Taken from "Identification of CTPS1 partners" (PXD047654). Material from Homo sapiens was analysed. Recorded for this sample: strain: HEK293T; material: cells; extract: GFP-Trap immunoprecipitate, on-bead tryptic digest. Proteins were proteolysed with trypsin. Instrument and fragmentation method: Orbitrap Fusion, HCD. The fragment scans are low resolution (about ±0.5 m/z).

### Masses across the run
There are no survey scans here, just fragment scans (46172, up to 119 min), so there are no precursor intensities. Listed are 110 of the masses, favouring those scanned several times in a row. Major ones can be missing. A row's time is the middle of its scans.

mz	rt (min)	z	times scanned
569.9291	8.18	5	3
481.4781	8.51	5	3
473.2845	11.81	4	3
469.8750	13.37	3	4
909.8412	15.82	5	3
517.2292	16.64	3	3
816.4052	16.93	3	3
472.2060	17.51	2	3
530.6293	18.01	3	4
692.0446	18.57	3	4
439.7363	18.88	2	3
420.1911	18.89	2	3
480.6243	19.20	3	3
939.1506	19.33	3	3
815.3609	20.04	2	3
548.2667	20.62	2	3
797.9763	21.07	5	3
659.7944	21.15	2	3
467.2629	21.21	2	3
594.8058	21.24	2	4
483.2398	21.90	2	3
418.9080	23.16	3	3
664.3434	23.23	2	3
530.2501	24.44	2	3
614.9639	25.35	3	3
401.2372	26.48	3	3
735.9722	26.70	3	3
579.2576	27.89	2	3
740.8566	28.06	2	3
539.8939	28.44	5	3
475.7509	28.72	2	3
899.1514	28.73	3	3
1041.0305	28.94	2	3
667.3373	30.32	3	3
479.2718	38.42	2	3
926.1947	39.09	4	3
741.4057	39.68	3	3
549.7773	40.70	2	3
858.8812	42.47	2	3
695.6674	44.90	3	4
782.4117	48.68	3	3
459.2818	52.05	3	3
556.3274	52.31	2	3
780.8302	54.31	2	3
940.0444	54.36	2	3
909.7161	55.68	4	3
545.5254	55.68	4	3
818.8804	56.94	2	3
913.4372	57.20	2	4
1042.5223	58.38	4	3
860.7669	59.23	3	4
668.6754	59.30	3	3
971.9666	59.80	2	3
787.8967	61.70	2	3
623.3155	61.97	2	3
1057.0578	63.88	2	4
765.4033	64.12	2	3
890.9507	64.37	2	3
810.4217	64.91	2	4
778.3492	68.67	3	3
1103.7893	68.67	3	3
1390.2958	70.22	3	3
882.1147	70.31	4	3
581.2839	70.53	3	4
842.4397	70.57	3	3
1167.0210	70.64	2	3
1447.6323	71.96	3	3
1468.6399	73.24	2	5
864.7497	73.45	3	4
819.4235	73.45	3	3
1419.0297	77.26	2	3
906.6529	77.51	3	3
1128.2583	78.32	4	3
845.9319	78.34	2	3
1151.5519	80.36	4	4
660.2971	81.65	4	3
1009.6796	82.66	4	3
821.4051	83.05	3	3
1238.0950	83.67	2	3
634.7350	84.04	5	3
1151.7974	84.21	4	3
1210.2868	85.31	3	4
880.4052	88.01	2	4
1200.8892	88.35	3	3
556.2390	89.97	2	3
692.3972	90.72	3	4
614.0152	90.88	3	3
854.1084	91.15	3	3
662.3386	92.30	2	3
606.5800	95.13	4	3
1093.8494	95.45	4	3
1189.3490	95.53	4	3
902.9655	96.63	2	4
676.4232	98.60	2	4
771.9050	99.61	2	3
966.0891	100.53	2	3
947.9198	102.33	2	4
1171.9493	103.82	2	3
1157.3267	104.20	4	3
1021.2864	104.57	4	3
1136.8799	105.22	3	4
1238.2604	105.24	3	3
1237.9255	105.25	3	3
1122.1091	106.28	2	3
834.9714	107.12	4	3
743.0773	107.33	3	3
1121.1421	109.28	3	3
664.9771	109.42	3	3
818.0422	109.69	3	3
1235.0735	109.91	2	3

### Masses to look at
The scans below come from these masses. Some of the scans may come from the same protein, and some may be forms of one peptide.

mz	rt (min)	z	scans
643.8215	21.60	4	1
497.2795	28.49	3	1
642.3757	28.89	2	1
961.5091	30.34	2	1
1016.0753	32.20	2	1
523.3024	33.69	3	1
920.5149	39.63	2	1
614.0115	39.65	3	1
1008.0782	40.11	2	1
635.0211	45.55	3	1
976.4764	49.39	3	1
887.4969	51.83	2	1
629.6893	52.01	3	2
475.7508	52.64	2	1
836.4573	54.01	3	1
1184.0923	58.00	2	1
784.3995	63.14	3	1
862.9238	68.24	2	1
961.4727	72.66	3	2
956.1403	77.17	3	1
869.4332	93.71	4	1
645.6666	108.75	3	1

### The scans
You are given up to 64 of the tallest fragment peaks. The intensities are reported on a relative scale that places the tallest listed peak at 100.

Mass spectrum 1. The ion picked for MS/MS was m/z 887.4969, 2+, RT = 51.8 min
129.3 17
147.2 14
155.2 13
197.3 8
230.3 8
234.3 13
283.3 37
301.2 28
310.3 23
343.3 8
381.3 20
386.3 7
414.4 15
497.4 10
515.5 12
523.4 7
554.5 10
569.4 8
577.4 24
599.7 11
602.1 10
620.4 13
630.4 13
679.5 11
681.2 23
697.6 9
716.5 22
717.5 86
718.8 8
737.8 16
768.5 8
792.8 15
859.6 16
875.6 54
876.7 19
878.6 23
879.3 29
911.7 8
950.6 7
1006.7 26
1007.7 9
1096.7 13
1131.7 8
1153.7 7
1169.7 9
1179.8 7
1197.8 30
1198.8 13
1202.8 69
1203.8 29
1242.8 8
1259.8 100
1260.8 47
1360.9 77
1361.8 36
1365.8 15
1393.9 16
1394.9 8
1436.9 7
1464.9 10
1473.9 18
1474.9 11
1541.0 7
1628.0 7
Fragment assignments: [(147.2, "y1"), (310.3, "y2"), (523.4, "y4"), (679.5, "y5"), (875.6, "y7"), (1006.7, "y8"), (1202.8, "y10"), (602.1, "y10^2"), (1259.8, "y11"), (630.4, "y11^2"), (1360.9, "y12"), (681.2, "y12^2"), (1473.9, "y13"), (737.8, "y13^2"), (301.2, "b3"), (414.4, "b4"), (515.5, "b5"), (768.5, "b8"), (1365.8, "b13"), (1464.9, "b14"), (1628.0, "b15"), (129.3, "y1-H2O"), (1242.8, "y11-NH3"), (155.2, "b2-H2O"), (283.3, "b3-H2O"), (497.4, "b5-H2O"), (554.5, "b6-H2O"), (386.3, "a4"), (1436.9, "a14"), (878.6, "p-H2O^2"), (876.7, "y7 isotope"), (1007.7, "y8 isotope"), (1203.8, "y10 isotope"), (1260.8, "y11 isotope"), (1361.8, "y12 isotope"), (1474.9, "y13 isotope")]
Call: ATQLTGPVMPVRNVYK
Posterior probability: 0.90
Close rivals: -

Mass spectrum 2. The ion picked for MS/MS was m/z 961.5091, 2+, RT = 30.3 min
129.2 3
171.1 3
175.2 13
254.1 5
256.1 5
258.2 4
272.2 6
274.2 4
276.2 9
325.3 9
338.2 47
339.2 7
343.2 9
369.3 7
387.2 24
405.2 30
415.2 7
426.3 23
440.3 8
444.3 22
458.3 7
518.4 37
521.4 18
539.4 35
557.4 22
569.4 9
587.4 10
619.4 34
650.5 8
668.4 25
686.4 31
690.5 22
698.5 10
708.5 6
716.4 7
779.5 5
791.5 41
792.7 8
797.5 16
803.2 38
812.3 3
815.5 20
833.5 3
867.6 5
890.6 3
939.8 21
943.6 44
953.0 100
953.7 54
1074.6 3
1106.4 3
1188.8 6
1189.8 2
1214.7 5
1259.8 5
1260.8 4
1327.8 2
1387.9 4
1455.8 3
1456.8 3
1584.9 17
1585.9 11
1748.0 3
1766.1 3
Fragment assignments: [(175.2, "y1"), (338.2, "y2"), (708.5, "y5"), (803.2, "y13^2"), (867.6, "y14^2"), (405.2, "b4"), (518.4, "b5"), (1214.7, "b11"), (1327.8, "b12"), (1455.8, "b13"), (1584.9, "b14"), (1748.0, "b15"), (690.5, "y5-H2O"), (1074.6, "y8-NH3"), (1188.8, "y9-NH3"), (1259.8, "y10-NH3"), (1387.9, "y11-NH3"), (171.1, "b2-H2O"), (387.2, "b4-H2O"), (953.0, "p-H2O^2"), (1189.8, "y9-NH3 isotope"), (1260.8, "y10-NH3 isotope"), (1456.8, "b13 isotope"), (1585.9, "b14 isotope")]
Call: STESLQANVQRLKEYR
Posterior probability: 0.99
Close rivals: -

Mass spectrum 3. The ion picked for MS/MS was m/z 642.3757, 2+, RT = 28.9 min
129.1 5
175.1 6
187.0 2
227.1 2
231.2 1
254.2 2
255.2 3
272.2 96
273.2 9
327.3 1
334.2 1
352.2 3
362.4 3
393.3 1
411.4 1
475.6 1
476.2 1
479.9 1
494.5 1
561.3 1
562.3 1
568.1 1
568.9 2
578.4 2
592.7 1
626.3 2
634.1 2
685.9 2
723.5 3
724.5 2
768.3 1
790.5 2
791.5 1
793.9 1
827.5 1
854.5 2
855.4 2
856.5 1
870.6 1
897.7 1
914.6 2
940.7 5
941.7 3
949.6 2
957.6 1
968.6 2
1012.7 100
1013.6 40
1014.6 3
Fragment assignments: [(175.1, "y1"), (272.2, "y2"), (1012.7, "b10"), (255.2, "y2-NH3"), (940.7, "y9-NH3"), (941.7, "y9-NH3 isotope"), (1013.6, "b10 isotope")]
Call: VARTIGISVDPR
Posterior probability: 0.99
Close rivals: -

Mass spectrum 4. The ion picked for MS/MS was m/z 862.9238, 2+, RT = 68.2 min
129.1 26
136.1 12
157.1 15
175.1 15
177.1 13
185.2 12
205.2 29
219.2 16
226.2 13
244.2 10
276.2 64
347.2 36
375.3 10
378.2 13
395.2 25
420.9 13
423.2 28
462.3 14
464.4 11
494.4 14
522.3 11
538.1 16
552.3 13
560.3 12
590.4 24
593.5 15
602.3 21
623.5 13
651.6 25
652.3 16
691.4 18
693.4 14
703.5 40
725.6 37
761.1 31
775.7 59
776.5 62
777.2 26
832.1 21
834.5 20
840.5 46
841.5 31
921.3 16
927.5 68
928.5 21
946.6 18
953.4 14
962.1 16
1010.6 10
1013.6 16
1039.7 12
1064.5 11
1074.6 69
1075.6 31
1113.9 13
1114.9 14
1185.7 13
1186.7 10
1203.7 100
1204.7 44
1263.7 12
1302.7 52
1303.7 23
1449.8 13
Fragment assignments: [(175.1, "y1"), (347.2, "y3"), (462.3, "y4"), (590.4, "y5"), (703.5, "y6"), (840.5, "y7"), (420.9, "y7^2"), (927.5, "y8"), (464.4, "y8^2"), (1074.6, "y9"), (538.1, "y9^2"), (1203.7, "y10"), (602.3, "y10^2"), (1302.7, "y11"), (761.1, "y13^2"), (834.5, "y14^2"), (205.2, "b2"), (423.2, "b4"), (522.3, "b5"), (1263.7, "b11"), (157.1, "y1-H2O"), (1185.7, "y10-H2O"), (593.5, "y10-H2O^2"), (177.1, "a2"), (395.2, "a4"), (494.4, "a5"), (276.2, "y2 or b3"), (623.5, "a6 or b11-H2O^2"), (725.6, "y12^2 or b13^2"), (1449.8, "y12 or b13"), (841.5, "y7 isotope"), (928.5, "y8 isotope"), (1075.6, "y9 isotope"), (1186.7, "y10-H2O isotope"), (1204.7, "y10 isotope"), (1303.7, "y11 isotope")]
Call: GFAFVEFSHLQDATR
Posterior probability: 0.99
Close rivals: -

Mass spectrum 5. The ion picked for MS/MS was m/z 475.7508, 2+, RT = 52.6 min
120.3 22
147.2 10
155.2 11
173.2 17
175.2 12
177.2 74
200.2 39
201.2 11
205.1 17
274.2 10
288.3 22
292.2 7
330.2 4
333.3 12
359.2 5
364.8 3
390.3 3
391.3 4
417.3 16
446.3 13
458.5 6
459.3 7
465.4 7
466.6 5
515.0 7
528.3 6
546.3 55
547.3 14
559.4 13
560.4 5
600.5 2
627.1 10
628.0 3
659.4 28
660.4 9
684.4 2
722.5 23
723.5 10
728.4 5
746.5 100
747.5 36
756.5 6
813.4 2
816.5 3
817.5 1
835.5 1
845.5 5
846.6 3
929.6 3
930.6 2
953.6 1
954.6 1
Fragment assignments: [(175.2, "y1"), (288.3, "y2"), (417.3, "y3"), (546.3, "y4"), (659.4, "y5"), (330.2, "y5^2"), (746.5, "y6"), (205.1, "b2"), (292.2, "b3"), (528.3, "y4-H2O"), (728.4, "y6-H2O"), (364.8, "y6-H2O^2"), (274.2, "b3-H2O"), (177.2, "a2"), (120.3, "imm F"), (547.3, "y4 isotope"), (660.4, "y5 isotope"), (747.5, "y6 isotope")]
Call: GFSLEELR
Posterior probability: 0.99
Close rivals: -

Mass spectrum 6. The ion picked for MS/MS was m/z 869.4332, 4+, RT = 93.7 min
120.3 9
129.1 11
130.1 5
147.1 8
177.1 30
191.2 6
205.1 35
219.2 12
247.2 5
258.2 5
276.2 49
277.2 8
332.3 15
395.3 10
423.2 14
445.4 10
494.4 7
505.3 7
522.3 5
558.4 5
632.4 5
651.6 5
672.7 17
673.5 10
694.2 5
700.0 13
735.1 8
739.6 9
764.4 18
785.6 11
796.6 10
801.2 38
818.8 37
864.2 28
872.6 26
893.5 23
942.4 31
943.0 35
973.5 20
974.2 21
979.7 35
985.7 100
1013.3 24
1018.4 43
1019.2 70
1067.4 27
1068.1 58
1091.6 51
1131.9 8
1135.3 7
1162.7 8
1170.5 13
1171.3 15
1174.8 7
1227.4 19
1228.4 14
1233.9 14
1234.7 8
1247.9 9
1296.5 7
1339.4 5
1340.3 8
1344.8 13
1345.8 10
Against scan 4, the neutral mass is about 1749.87 Da heavier. The peaks in common include scan 4's b2, b4 and b5. Moved by the same mass, divided by the ion's charge: scan 4's y8^2 to 1339.4 (y23^2 here).
Fragment assignments: [(147.1, "y1"), (332.3, "y3"), (445.4, "y4"), (558.4, "y5"), (785.6, "y7"), (872.6, "y8"), (700.0, "y18^3"), (1170.5, "y20^2"), (1227.4, "y21^2"), (818.8, "y21^3"), (864.2, "y22^3"), (1339.4, "y23^2"), (893.5, "y23^3"), (942.4, "y24^3"), (1018.4, "y26^3"), (205.1, "b2"), (276.2, "b3"), (423.2, "b4"), (522.3, "b5"), (651.6, "b6"), (632.4, "b11^2"), (1233.9, "b21^2"), (973.5, "b25^3"), (129.1, "y1-H2O"), (177.1, "a2"), (395.3, "a4"), (494.4, "a5"), (120.3, "imm F")]
Call: GFAFVEFSHLQDATRWMEANQHSLNILGQK
Posterior probability: 0.99
Close rivals: -

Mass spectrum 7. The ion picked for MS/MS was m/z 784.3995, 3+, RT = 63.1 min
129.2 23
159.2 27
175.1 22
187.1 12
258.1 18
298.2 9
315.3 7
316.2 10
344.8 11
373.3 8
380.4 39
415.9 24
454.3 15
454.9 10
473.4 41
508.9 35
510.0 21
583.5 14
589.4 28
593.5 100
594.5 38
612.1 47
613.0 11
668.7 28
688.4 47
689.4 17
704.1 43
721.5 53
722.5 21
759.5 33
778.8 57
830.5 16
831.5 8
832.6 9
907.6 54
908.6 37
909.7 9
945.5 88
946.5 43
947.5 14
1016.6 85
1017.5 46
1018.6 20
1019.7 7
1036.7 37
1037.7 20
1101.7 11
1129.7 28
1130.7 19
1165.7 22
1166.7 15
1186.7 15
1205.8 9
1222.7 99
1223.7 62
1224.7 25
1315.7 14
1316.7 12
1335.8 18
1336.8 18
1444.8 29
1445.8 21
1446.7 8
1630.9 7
Fragment assignments: [(175.1, "y1"), (373.3, "y3"), (187.1, "y3^2"), (593.5, "y5"), (721.5, "y6"), (907.6, "y7"), (454.3, "y7^2"), (1036.7, "y8"), (1165.7, "y9"), (583.5, "y9^2"), (1222.7, "y10"), (612.1, "y10^2"), (1335.8, "y11"), (668.7, "y11^2"), (704.1, "y12^2"), (832.6, "y15^2"), (589.4, "b5"), (688.4, "b6"), (344.8, "b6^2"), (759.5, "b7"), (380.4, "b7^2"), (830.5, "b8"), (415.9, "b8^2"), (945.5, "b9"), (473.4, "b9^2"), (1016.6, "b10"), (508.9, "b10^2"), (1129.7, "b11"), (1186.7, "b12"), (1315.7, "b13"), (1444.8, "b14"), (1630.9, "b15"), (129.2, "a1"), (778.8, "p-H2O^3"), (159.2, "imm W"), (594.5, "y5 isotope"), (689.4, "b6 isotope"), (722.5, "y6 isotope"), (831.5, "b8 isotope"), (946.5, "b9 isotope"), (1017.5, "b10 isotope"), (1037.7, "y8 isotope"), (1130.7, "b11 isotope"), (1166.7, "y9 isotope"), (1223.7, "y10 isotope"), (1316.7, "b13 isotope"), (1336.8, "y11 isotope"), (1445.8, "b14 isotope")]
Call: RMATEVAADALGEEWKGYVVR
Posterior probability: 0.99
Close rivals: -

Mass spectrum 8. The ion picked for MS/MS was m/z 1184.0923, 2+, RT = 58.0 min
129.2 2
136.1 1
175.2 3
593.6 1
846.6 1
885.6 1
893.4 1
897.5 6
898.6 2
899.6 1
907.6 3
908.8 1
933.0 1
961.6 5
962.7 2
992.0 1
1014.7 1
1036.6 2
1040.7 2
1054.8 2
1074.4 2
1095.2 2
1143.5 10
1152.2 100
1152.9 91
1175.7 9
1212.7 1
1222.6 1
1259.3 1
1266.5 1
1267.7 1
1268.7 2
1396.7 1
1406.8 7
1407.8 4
Against scan 7, the neutral mass is about 15.99 Da heavier. Shared peaks include that scan's y1 and y7. Shifted by that mass: that scan's b9 to 961.6.
Fragment assignments: [(175.2, "y1"), (907.6, "y7"), (1406.8, "y12"), (961.6, "b9"), (129.2, "a1"), (136.1, "imm Y"), (962.7, "b9 isotope"), (1407.8, "y12 isotope")]
Call: RM(+15.99)ATEVAADALGEEWKGYVVR
Posterior probability: 0.90
Close rivals: -

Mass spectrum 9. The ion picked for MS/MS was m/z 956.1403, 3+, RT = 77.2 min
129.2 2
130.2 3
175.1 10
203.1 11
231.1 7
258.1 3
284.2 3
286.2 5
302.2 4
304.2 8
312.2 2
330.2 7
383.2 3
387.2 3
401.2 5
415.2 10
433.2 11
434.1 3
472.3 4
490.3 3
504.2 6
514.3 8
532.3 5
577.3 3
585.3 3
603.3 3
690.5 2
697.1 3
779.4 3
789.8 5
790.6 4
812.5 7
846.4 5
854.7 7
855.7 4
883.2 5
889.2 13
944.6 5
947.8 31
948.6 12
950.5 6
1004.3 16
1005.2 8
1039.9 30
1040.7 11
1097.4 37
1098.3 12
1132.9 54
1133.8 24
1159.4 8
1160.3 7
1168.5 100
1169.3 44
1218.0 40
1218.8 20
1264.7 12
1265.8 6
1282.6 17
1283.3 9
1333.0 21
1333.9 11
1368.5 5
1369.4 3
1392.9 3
Fragment assignments: [(490.3, "y5"), (577.3, "y6"), (690.5, "y7"), (846.4, "y8"), (1264.7, "y12"), (1392.9, "y13"), (697.1, "y13^2"), (854.7, "y15^2"), (947.8, "y17^2"), (1004.3, "y18^2"), (1039.9, "y19^2"), (1097.4, "y20^2"), (1132.9, "y21^2"), (1168.5, "y22^2"), (1282.6, "y24^2"), (1333.0, "y25^2"), (889.2, "y25^3"), (1368.5, "y26^2"), (203.1, "b2"), (304.2, "b3"), (532.3, "b5"), (603.3, "b6"), (129.2, "y1-H2O"), (130.2, "y1-NH3"), (472.3, "y5-H2O"), (286.2, "b3-H2O"), (514.3, "b5-H2O"), (585.3, "b6-H2O"), (175.1, "a2"), (504.2, "a5"), (415.2, "b4-H2O or y4-H2O"), (433.2, "y4 or b4"), (1218.0, "y23^2 or b23^2"), (1265.8, "y12 isotope")]
Call: MATEVAADALGEEWKGYVVRISGGNDK
Posterior probability: 0.99
Close rivals: -

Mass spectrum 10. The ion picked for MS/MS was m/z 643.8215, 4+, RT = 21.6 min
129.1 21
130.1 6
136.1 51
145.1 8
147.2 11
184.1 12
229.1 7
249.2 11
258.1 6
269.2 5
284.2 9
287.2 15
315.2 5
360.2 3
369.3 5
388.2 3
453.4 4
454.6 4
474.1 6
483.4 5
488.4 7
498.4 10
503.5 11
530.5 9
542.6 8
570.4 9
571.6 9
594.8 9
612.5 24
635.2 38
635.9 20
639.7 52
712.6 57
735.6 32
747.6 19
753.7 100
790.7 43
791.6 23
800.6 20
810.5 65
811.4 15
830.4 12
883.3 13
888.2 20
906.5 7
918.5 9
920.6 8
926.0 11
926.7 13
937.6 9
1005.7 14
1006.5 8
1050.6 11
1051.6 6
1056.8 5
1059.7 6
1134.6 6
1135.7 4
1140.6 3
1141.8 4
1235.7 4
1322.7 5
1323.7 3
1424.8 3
Fragment assignments: [(147.2, "y1"), (284.2, "y2"), (498.4, "y4"), (918.5, "y7"), (1005.7, "y8"), (503.5, "y8^2"), (1134.6, "y9"), (1235.7, "y10"), (1322.7, "y11"), (712.6, "y12^2"), (790.7, "y14^2"), (753.7, "y21^3"), (810.5, "y23^3"), (145.1, "b2"), (315.2, "b4"), (830.4, "b10"), (1050.6, "b12"), (129.1, "y1-H2O"), (906.5, "y16-H2O^2"), (1056.8, "y19-H2O^2"), (184.1, "b3-H2O"), (287.2, "a4"), (136.1, "imm Y"), (1006.5, "y8 isotope"), (1051.6, "b12 isotope"), (1135.7, "y9 isotope"), (1323.7, "y11 isotope")]
Call: GSGLGARGSSYGVTSTESYKETLHK
Posterior probability: 0.99
Close rivals: -

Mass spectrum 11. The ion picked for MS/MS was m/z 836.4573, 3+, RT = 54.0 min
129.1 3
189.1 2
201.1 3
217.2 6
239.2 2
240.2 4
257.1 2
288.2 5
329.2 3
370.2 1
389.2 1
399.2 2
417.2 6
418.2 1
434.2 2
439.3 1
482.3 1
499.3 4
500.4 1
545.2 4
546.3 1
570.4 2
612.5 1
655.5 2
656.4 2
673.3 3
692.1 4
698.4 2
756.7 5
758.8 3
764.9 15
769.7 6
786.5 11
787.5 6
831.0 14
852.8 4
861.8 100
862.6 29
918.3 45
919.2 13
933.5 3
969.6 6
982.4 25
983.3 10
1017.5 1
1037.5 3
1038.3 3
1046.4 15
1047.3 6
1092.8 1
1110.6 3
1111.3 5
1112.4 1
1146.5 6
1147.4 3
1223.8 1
Fragment assignments: [(499.3, "y5"), (612.5, "y6"), (969.6, "y9"), (756.7, "y14^2"), (861.8, "y16^2"), (918.3, "y17^2"), (982.4, "y18^2"), (1046.4, "y19^2"), (764.9, "y21^3"), (217.2, "b2"), (288.2, "b3"), (417.2, "b4"), (545.2, "b5"), (673.3, "b6"), (786.5, "b7"), (418.2, "b4 isotope"), (500.4, "y5 isotope"), (546.3, "b5 isotope"), (787.5, "b7 isotope")]
Call: SEAEQKLPLGTRLDQQTLPLGGR
Posterior probability: 0.99
Close rivals: -

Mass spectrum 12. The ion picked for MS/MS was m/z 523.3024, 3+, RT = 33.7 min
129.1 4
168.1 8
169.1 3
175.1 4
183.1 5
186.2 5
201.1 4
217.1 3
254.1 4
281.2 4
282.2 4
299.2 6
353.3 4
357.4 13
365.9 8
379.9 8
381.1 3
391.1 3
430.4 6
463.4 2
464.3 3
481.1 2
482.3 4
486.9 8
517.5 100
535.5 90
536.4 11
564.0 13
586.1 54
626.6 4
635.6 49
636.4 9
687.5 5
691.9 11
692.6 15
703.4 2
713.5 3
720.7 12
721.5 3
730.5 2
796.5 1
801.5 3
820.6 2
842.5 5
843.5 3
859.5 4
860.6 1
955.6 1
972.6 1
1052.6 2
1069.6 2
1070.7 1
Fragment assignments: [(175.1, "y1"), (730.5, "y6"), (365.9, "y6^2"), (859.5, "y7"), (972.6, "y8"), (486.9, "y8^2"), (1069.6, "y9"), (535.5, "y9^2"), (357.4, "y9^3"), (586.1, "y10^2"), (635.6, "y11^2"), (691.9, "y12^2"), (720.7, "y13^2"), (186.2, "b2"), (299.2, "b3"), (713.5, "y6-NH3"), (842.5, "y7-NH3"), (1052.6, "y9-NH3"), (168.1, "b2-H2O"), (281.2, "b3-H2O"), (482.3, "b5-NH3"), (517.5, "p-H2O^3"), (843.5, "y7-NH3 isotope"), (860.6, "y7 isotope"), (1070.7, "y9 isotope")]
Call: QGIVTPIEAQTRVR
Posterior probability: 0.99
Close rivals: -

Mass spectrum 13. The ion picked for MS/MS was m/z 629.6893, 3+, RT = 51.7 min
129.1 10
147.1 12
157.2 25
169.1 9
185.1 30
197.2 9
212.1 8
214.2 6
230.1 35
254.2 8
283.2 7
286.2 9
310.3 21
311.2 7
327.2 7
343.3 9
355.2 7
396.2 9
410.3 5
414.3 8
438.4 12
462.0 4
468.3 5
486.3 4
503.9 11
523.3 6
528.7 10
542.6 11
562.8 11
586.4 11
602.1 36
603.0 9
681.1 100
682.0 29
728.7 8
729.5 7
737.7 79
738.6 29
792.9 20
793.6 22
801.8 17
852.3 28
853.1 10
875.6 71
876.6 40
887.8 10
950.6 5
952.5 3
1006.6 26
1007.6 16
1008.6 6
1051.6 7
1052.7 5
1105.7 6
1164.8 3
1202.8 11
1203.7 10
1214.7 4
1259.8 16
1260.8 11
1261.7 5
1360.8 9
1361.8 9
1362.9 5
Against scan 1, the neutral mass is about 113.07 Da heavier. Recurring here: that scan's y7, y8, y10, y10^2, y11, y12, y12^2 and y13^2. Moved by the same mass: that scan's b3 to 414.3 (b4 here).
Fragment assignments: [(147.1, "y1"), (310.3, "y2"), (523.3, "y4"), (875.6, "y7"), (438.4, "y7^2"), (1006.6, "y8"), (503.9, "y8^2"), (1105.7, "y9"), (1202.8, "y10"), (602.1, "y10^2"), (1259.8, "y11"), (1360.8, "y12"), (681.1, "y12^2"), (737.7, "y13^2"), (801.8, "y14^2"), (852.3, "y15^2"), (887.8, "y16^2"), (185.1, "b2"), (286.2, "b3"), (414.3, "b4"), (343.3, "b7^2"), (129.1, "y1-H2O"), (728.7, "y13-H2O^2"), (396.2, "b4-H2O"), (157.2, "a2"), (876.6, "y7 isotope"), (1007.6, "y8 isotope"), (1203.7, "y10 isotope"), (1260.8, "y11 isotope"), (1361.8, "y12 isotope")]
Call: LATQLTGPVMPVRNVYK
Posterior probability: 0.99
Close rivals: -

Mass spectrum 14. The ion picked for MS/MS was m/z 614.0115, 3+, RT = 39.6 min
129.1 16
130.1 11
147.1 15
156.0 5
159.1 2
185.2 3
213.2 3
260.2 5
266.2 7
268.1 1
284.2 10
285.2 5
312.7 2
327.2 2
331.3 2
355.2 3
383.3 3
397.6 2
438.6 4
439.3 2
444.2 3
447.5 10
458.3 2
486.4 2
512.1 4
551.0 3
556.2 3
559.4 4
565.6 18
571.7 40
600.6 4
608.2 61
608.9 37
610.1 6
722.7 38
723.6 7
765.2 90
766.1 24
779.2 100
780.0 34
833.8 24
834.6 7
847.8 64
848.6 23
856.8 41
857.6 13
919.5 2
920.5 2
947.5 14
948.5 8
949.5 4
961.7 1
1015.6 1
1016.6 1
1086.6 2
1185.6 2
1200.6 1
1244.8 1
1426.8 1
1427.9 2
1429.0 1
Fragment assignments: [(147.1, "y1"), (284.2, "y2"), (447.5, "y8^2"), (512.1, "y9^2"), (856.8, "y15^2"), (571.7, "y15^3"), (129.1, "b2"), (285.2, "b3"), (947.5, "b9"), (608.9, "b11^2"), (722.7, "b14^2"), (779.2, "b15^2"), (847.8, "b16^2"), (266.2, "y2-H2O"), (565.6, "b16^3 or y15-H2O^3"), (608.2, "p-H2O^3"), (948.5, "b9 isotope")]
Call: AGRGFSLEELRVAGIHK
Posterior probability: 0.99
Close rivals: -

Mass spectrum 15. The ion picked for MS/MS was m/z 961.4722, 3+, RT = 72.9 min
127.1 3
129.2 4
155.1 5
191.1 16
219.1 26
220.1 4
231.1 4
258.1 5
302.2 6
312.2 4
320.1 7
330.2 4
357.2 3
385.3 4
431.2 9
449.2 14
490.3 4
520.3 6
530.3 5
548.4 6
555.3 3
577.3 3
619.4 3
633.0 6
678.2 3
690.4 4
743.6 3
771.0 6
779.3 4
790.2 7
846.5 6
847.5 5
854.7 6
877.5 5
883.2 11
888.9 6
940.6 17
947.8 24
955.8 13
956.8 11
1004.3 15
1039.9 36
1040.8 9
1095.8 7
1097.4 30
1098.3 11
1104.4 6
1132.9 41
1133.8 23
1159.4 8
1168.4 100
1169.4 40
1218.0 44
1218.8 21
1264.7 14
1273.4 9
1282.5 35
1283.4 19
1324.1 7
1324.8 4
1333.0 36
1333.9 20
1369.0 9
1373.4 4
Relative to scan 9, this peptide measures about 16.00 Da heavier. Recurring here: scan 9's y15^2, y17^2, y18^2, y19^2, y21^2, y22^2, y24^2 and y25^2. Shifted by that mass: that scan's b2 to 219.1, b3 to 320.1, b5 to 548.4, b6 to 619.4.
Fragment assignments: [(490.3, "y5"), (577.3, "y6"), (846.5, "y8"), (1264.7, "y12"), (633.0, "y12^2"), (790.2, "y14^2"), (854.7, "y15^2"), (947.8, "y17^2"), (1004.3, "y18^2"), (1039.9, "y19^2"), (1132.9, "y21^2"), (1168.4, "y22^2"), (779.3, "y22^3"), (1218.0, "y23^2"), (1282.5, "y24^2"), (1333.0, "y25^2"), (219.1, "b2"), (320.1, "b3"), (449.2, "b4"), (548.4, "b5"), (619.4, "b6"), (1369.0, "b26^2"), (129.2, "y1-H2O"), (1273.4, "y24-H2O^2"), (302.2, "b3-H2O"), (431.2, "b4-H2O"), (530.3, "b5-H2O"), (191.1, "a2"), (1097.4, "y20^2 or b20^2"), (955.8, "p-H2O^3")]
Call: M(+15.99)ATEVAADALGEEWKGYVVRISGGNDK
Posterior probability: 0.99
Close rivals: -

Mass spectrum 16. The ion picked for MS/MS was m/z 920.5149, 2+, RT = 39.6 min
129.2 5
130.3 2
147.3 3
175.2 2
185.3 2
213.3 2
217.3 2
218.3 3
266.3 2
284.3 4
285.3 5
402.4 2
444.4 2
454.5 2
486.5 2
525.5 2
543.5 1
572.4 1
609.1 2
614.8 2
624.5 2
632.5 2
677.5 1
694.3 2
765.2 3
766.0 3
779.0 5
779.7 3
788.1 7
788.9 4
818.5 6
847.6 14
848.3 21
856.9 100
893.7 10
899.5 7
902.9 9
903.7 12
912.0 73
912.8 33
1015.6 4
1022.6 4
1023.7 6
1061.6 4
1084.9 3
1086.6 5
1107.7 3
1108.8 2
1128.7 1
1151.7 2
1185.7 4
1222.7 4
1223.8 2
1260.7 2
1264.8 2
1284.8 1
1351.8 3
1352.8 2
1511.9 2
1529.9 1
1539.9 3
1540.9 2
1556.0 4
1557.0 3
Same neutral mass as scan 14, in a different charge state and at about the same time. Recurring here: that scan's b3, y1, y2 and y15^2.
Fragment assignments: [(147.3, "y1"), (284.3, "y2"), (525.5, "y5"), (624.5, "y6"), (893.7, "y8"), (1022.6, "y9"), (1151.7, "y10"), (1351.8, "y12"), (1556.0, "y14"), (856.9, "y15^2"), (285.3, "b3"), (818.5, "b8"), (1557.0, "b15"), (1539.9, "b15-NH3"), (847.6, "b16^2 or y15-H2O^2"), (912.0, "p-H2O^2"), (1352.8, "y12 isotope"), (1540.9, "b15-NH3 isotope")]
Call: AGRGFSLEELRVAGIHK
Posterior probability: 0.99
Close rivals: -

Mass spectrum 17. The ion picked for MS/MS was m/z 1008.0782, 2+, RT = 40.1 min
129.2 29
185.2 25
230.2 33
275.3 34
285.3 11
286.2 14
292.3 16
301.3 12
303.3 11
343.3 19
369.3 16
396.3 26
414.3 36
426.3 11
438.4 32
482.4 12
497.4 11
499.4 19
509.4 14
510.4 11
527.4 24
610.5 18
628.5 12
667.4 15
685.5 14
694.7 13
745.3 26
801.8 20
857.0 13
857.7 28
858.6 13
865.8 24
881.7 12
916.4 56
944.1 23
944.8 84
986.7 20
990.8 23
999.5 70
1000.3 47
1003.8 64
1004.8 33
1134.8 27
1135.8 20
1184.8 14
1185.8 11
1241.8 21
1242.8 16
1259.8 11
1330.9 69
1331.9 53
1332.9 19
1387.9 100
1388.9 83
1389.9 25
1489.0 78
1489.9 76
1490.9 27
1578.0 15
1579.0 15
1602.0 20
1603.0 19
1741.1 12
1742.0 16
Relative to scan 13, the neutral mass is about 128.10 Da heavier. Shared peaks include that scan's b2, b3 and b4. Moved by the same mass: scan 13's y1 to 275.3 (y2 here), y2 to 438.4 (y3 here), y7 to 1003.8 (y8 here), y8 to 1134.8 (y9 here), y10 to 1330.9 (y11 here).
Fragment assignments: [(275.3, "y2"), (438.4, "y3"), (1003.8, "y8"), (1134.8, "y9"), (1330.9, "y11"), (1387.9, "y12"), (694.7, "y12^2"), (1489.0, "y13"), (745.3, "y13^2"), (1602.0, "y14"), (801.8, "y14^2"), (865.8, "y15^2"), (916.4, "y16^2"), (185.2, "b2"), (286.2, "b3"), (414.3, "b4"), (527.4, "b5"), (628.5, "b6"), (685.5, "b7"), (881.7, "b9"), (1578.0, "b15"), (1741.1, "b16"), (129.2, "y1-H2O"), (986.7, "y8-NH3"), (396.3, "b4-H2O"), (509.4, "b5-H2O"), (610.5, "b6-H2O"), (667.4, "b7-H2O"), (499.4, "a5"), (999.5, "p-H2O^2"), (1004.8, "y8 isotope"), (1135.8, "y9 isotope"), (1331.9, "y11 isotope"), (1388.9, "y12 isotope"), (1489.9, "y13 isotope"), (1579.0, "b15 isotope"), (1603.0, "y14 isotope"), (1742.0, "b16 isotope")]
Call: LATQLTGPVMPVRNVYKK
Posterior probability: 0.99
Close rivals: -

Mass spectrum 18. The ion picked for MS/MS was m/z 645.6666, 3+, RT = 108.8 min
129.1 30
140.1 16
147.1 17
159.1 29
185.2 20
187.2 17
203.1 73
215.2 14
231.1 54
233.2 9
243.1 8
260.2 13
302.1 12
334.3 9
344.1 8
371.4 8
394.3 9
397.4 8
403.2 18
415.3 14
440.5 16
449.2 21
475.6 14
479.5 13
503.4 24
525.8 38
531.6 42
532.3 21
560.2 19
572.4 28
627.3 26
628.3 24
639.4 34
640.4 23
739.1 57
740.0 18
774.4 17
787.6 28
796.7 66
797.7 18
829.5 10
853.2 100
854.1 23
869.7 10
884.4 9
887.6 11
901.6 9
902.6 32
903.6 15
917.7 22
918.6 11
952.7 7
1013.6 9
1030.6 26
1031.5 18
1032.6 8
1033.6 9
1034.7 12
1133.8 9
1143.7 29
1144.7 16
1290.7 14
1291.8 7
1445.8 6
Fragment assignments: [(147.1, "y1"), (260.2, "y2"), (787.6, "y6"), (394.3, "y6^2"), (902.6, "y7"), (1030.6, "y8"), (1143.7, "y9"), (572.4, "y9^2"), (1290.7, "y10"), (739.1, "y11^2"), (796.7, "y12^2"), (531.6, "y12^3"), (853.2, "y13^2"), (917.7, "y14^2"), (231.1, "b2"), (1033.6, "b8"), (129.1, "y1-H2O"), (1013.6, "y8-NH3"), (627.3, "b5-H2O"), (829.5, "b13-H2O^2"), (203.1, "a2"), (639.4, "p-H2O^3"), (159.1, "imm W"), (903.6, "y7 isotope"), (1031.5, "y8 isotope"), (1144.7, "y9 isotope"), (1291.8, "y10 isotope")]
Call: TELDWFLQDLEREIK
Posterior probability: 0.99
Close rivals: -

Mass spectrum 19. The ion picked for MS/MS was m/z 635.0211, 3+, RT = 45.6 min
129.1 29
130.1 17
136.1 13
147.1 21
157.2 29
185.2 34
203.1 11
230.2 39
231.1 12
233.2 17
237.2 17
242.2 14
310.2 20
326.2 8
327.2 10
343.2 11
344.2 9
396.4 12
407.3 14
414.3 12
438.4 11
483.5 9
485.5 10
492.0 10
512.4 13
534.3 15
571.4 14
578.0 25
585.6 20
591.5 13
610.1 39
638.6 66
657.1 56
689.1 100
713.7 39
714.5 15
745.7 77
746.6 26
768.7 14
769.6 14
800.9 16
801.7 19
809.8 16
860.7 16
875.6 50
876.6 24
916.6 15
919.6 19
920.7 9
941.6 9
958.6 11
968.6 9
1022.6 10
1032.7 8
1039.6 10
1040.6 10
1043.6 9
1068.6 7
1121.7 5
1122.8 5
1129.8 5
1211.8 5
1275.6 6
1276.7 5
Against scan 13, this peptide measures about 16.00 Da heavier. Recurring here: scan 13's b2, b4, y1, y2, y7 and y7^2. Moved by the same mass, divided by the ion's charge: that scan's y8 to 1022.6, y9 to 1121.7, y10^2 to 610.1, y11 to 1275.6, y12^2 to 689.1.
Fragment assignments: [(147.1, "y1"), (310.2, "y2"), (875.6, "y7"), (438.4, "y7^2"), (1022.6, "y8"), (1121.7, "y9"), (610.1, "y10^2"), (407.3, "y10^3"), (1275.6, "y11"), (638.6, "y11^2"), (689.1, "y12^2"), (745.7, "y13^2"), (809.8, "y14^2"), (185.2, "b2"), (414.3, "b4"), (129.1, "y1-H2O"), (157.2, "a2"), (136.1, "imm Y"), (876.6, "y7 isotope"), (1276.7, "y11 isotope")]
Call: LATQLTGPVM(+15.99)PVRNVYK
Posterior probability: 0.99
Close rivals: -

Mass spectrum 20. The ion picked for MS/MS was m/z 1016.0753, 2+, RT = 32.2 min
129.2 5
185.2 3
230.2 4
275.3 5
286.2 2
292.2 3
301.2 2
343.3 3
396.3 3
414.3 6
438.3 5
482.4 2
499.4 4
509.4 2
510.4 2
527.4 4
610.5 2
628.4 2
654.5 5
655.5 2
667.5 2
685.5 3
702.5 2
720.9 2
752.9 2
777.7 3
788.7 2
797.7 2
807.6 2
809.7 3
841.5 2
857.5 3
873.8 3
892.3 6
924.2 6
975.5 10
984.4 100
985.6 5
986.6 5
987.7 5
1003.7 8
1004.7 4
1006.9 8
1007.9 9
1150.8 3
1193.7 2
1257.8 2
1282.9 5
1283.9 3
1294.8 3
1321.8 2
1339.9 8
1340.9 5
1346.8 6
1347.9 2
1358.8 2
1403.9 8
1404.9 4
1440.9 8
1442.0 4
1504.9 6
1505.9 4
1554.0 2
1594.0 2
Relative to scan 17, the neutral mass is about 15.99 Da heavier. Shared peaks include that scan's b3, b4, b5, b6, b7, y2, y3 and y8. Moved by the same mass: that scan's b15 to 1594.0, y9 to 1150.8, y11 to 1346.8, y12 to 1403.9, y13 to 1504.9.
Fragment assignments: [(275.3, "y2"), (438.3, "y3"), (807.6, "y6"), (1003.7, "y8"), (1150.8, "y9"), (1346.8, "y11"), (1403.9, "y12"), (1504.9, "y13"), (809.7, "y14^2"), (873.8, "y15^2"), (924.2, "y16^2"), (185.2, "b2"), (286.2, "b3"), (414.3, "b4"), (527.4, "b5"), (628.4, "b6"), (685.5, "b7"), (1594.0, "b15"), (129.2, "y1-H2O"), (985.6, "y8-H2O"), (396.3, "b4-H2O"), (509.4, "b5-H2O"), (610.5, "b6-H2O"), (667.5, "b7-H2O"), (499.4, "a5"), (1006.9, "p-H2O^2"), (1007.9, "p-NH3^2"), (1004.7, "y8 isotope"), (1347.9, "y11 isotope"), (1404.9, "y12 isotope"), (1505.9, "y13 isotope")]
Call: LATQLTGPVM(+15.99)PVRNVYKK
Posterior probability: 0.99
Close rivals: -

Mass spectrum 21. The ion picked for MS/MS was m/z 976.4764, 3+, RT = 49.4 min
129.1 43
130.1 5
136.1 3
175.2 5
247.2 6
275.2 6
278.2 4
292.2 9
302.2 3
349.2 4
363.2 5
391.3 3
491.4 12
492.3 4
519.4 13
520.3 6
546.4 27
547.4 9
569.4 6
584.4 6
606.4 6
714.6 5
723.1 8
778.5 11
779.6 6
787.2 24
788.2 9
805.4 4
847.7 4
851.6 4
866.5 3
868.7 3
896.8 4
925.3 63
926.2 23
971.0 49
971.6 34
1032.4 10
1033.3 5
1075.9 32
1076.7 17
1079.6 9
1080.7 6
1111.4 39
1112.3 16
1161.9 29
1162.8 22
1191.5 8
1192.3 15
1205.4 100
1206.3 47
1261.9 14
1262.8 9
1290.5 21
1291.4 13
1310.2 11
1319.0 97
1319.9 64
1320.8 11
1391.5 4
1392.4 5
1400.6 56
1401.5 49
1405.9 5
Fragment assignments: [(546.4, "y5"), (805.4, "y8"), (723.1, "y14^2"), (851.6, "y16^2"), (925.3, "y17^2"), (1032.4, "y19^2"), (1075.9, "y20^2"), (1111.4, "y21^2"), (1161.9, "y22^2"), (1205.4, "y23^2"), (1261.9, "y24^2"), (1290.5, "y25^2"), (1319.0, "y26^2"), (1400.6, "y27^2"), (292.2, "b2"), (349.2, "b3"), (519.4, "b5"), (606.4, "b6"), (1079.6, "b11"), (1191.5, "b23^2"), (302.2, "y3-NH3"), (275.2, "b2-NH3"), (491.4, "a5"), (787.2, "y15^2 or y8-H2O"), (136.1, "imm Y"), (520.3, "b5 isotope"), (547.4, "y5 isotope"), (1080.7, "b11 isotope")]
Call: KYGGISTASVDFEQPTRDGLGSDNIGSR
Posterior probability: 0.99
Close rivals: -

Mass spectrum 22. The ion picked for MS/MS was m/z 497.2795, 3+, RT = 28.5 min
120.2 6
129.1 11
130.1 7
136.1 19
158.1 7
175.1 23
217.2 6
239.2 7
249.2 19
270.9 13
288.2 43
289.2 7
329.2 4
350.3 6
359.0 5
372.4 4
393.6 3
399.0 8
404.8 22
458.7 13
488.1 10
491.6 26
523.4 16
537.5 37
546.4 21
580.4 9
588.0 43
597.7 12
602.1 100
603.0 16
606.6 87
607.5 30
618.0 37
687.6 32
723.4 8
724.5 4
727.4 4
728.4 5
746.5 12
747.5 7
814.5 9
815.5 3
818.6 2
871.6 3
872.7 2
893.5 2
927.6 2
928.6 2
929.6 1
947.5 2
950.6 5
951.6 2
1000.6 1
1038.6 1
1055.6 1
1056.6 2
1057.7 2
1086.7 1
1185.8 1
Against scan 5, this peptide measures about 539.33 Da heavier. Shared peaks include scan 5's y1, y2, y4 and y6.
Fragment assignments: [(175.1, "y1"), (288.2, "y2"), (546.4, "y4"), (746.5, "y6"), (893.5, "y7"), (950.6, "y8"), (618.0, "y11^2"), (270.9, "b5^2"), (249.2, "b7^3"), (537.5, "b10^2"), (602.1, "b11^2"), (158.1, "y1-NH3"), (728.4, "y6-H2O"), (239.2, "b2-NH3"), (523.4, "b5-NH3"), (580.4, "b6-NH3"), (727.4, "b7-NH3"), (814.5, "b8-NH3"), (927.6, "b9-NH3"), (1056.6, "b10-NH3"), (491.6, "p-H2O^3"), (120.2, "imm F"), (747.5, "y6 isotope"), (815.5, "b8-NH3 isotope"), (928.6, "b9-NH3 isotope"), (951.6, "y8 isotope"), (1057.7, "b10-NH3 isotope")]
Call: VRAGRGFSLEELR
Posterior probability: 0.99
Close rivals: -

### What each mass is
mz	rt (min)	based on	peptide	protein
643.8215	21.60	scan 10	GSGLGARGSSYGVTSTESYKETLHK	RBM10
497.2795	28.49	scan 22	VRAGRGFSLEELR	RPL13
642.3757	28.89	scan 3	VARTIGISVDPR	RPL13
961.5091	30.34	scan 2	STESLQANVQRLKEYR	RPL13
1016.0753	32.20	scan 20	LATQLTGPVM(+15.99)PVRNVYKK	RPL13
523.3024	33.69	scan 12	QGIVTPIEAQTRVR	RBM10
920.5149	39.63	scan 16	AGRGFSLEELRVAGIHK	RPL13
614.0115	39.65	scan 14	AGRGFSLEELRVAGIHK	RPL13
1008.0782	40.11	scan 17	LATQLTGPVMPVRNVYKK	RPL13
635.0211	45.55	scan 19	LATQLTGPVM(+15.99)PVRNVYK	RPL13
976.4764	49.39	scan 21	KYGGISTASVDFEQPTRDGLGSDNIGSR	RBM10
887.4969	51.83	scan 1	ATQLTGPVMPVRNVYK	RPL13
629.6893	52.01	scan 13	LATQLTGPVMPVRNVYK	RPL13
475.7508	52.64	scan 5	GFSLEELR	RPL13
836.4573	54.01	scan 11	SEAEQKLPLGTRLDQQTLPLGGR	RBM10
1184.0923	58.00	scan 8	RM(+15.99)ATEVAADALGEEWKGYVVR	RPS6
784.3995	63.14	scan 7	RMATEVAADALGEEWKGYVVR	RPS6
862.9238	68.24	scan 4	GFAFVEFSHLQDATR	RBM10
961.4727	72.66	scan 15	M(+15.99)ATEVAADALGEEWKGYVVRISGGNDK	RPS6
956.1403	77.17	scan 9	MATEVAADALGEEWKGYVVRISGGNDK	RPS6
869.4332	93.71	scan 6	GFAFVEFSHLQDATRWMEANQHSLNILGQK	RBM10
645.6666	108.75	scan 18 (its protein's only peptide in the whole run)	TELDWFLQDLEREIK	TTC3 (rests on one peptide)

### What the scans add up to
- Scans 1, 2, 3, 5, 13, 14, 16, 17, 19, 20 and 22: 8 peptides of Large ribosomal subunit protein eL13 (RPL13, P26373). These scans cover residues 70-88, 90-101, 106-121 and 146-163 of its 211 residues.
- Scans 4, 6, 10, 11, 12 and 21: 6 peptides of RNA-binding protein 10 (RBM10, P98175). These scans cover residues 172-201, 241-263, 837-864 and 882-920 of its 930 residues.
- Scans 7, 8, 9 and 15: 2 peptides of Small ribosomal subunit protein eS6 (RPS6, P62753). These scans cover residues 31-58 of its 249 residues.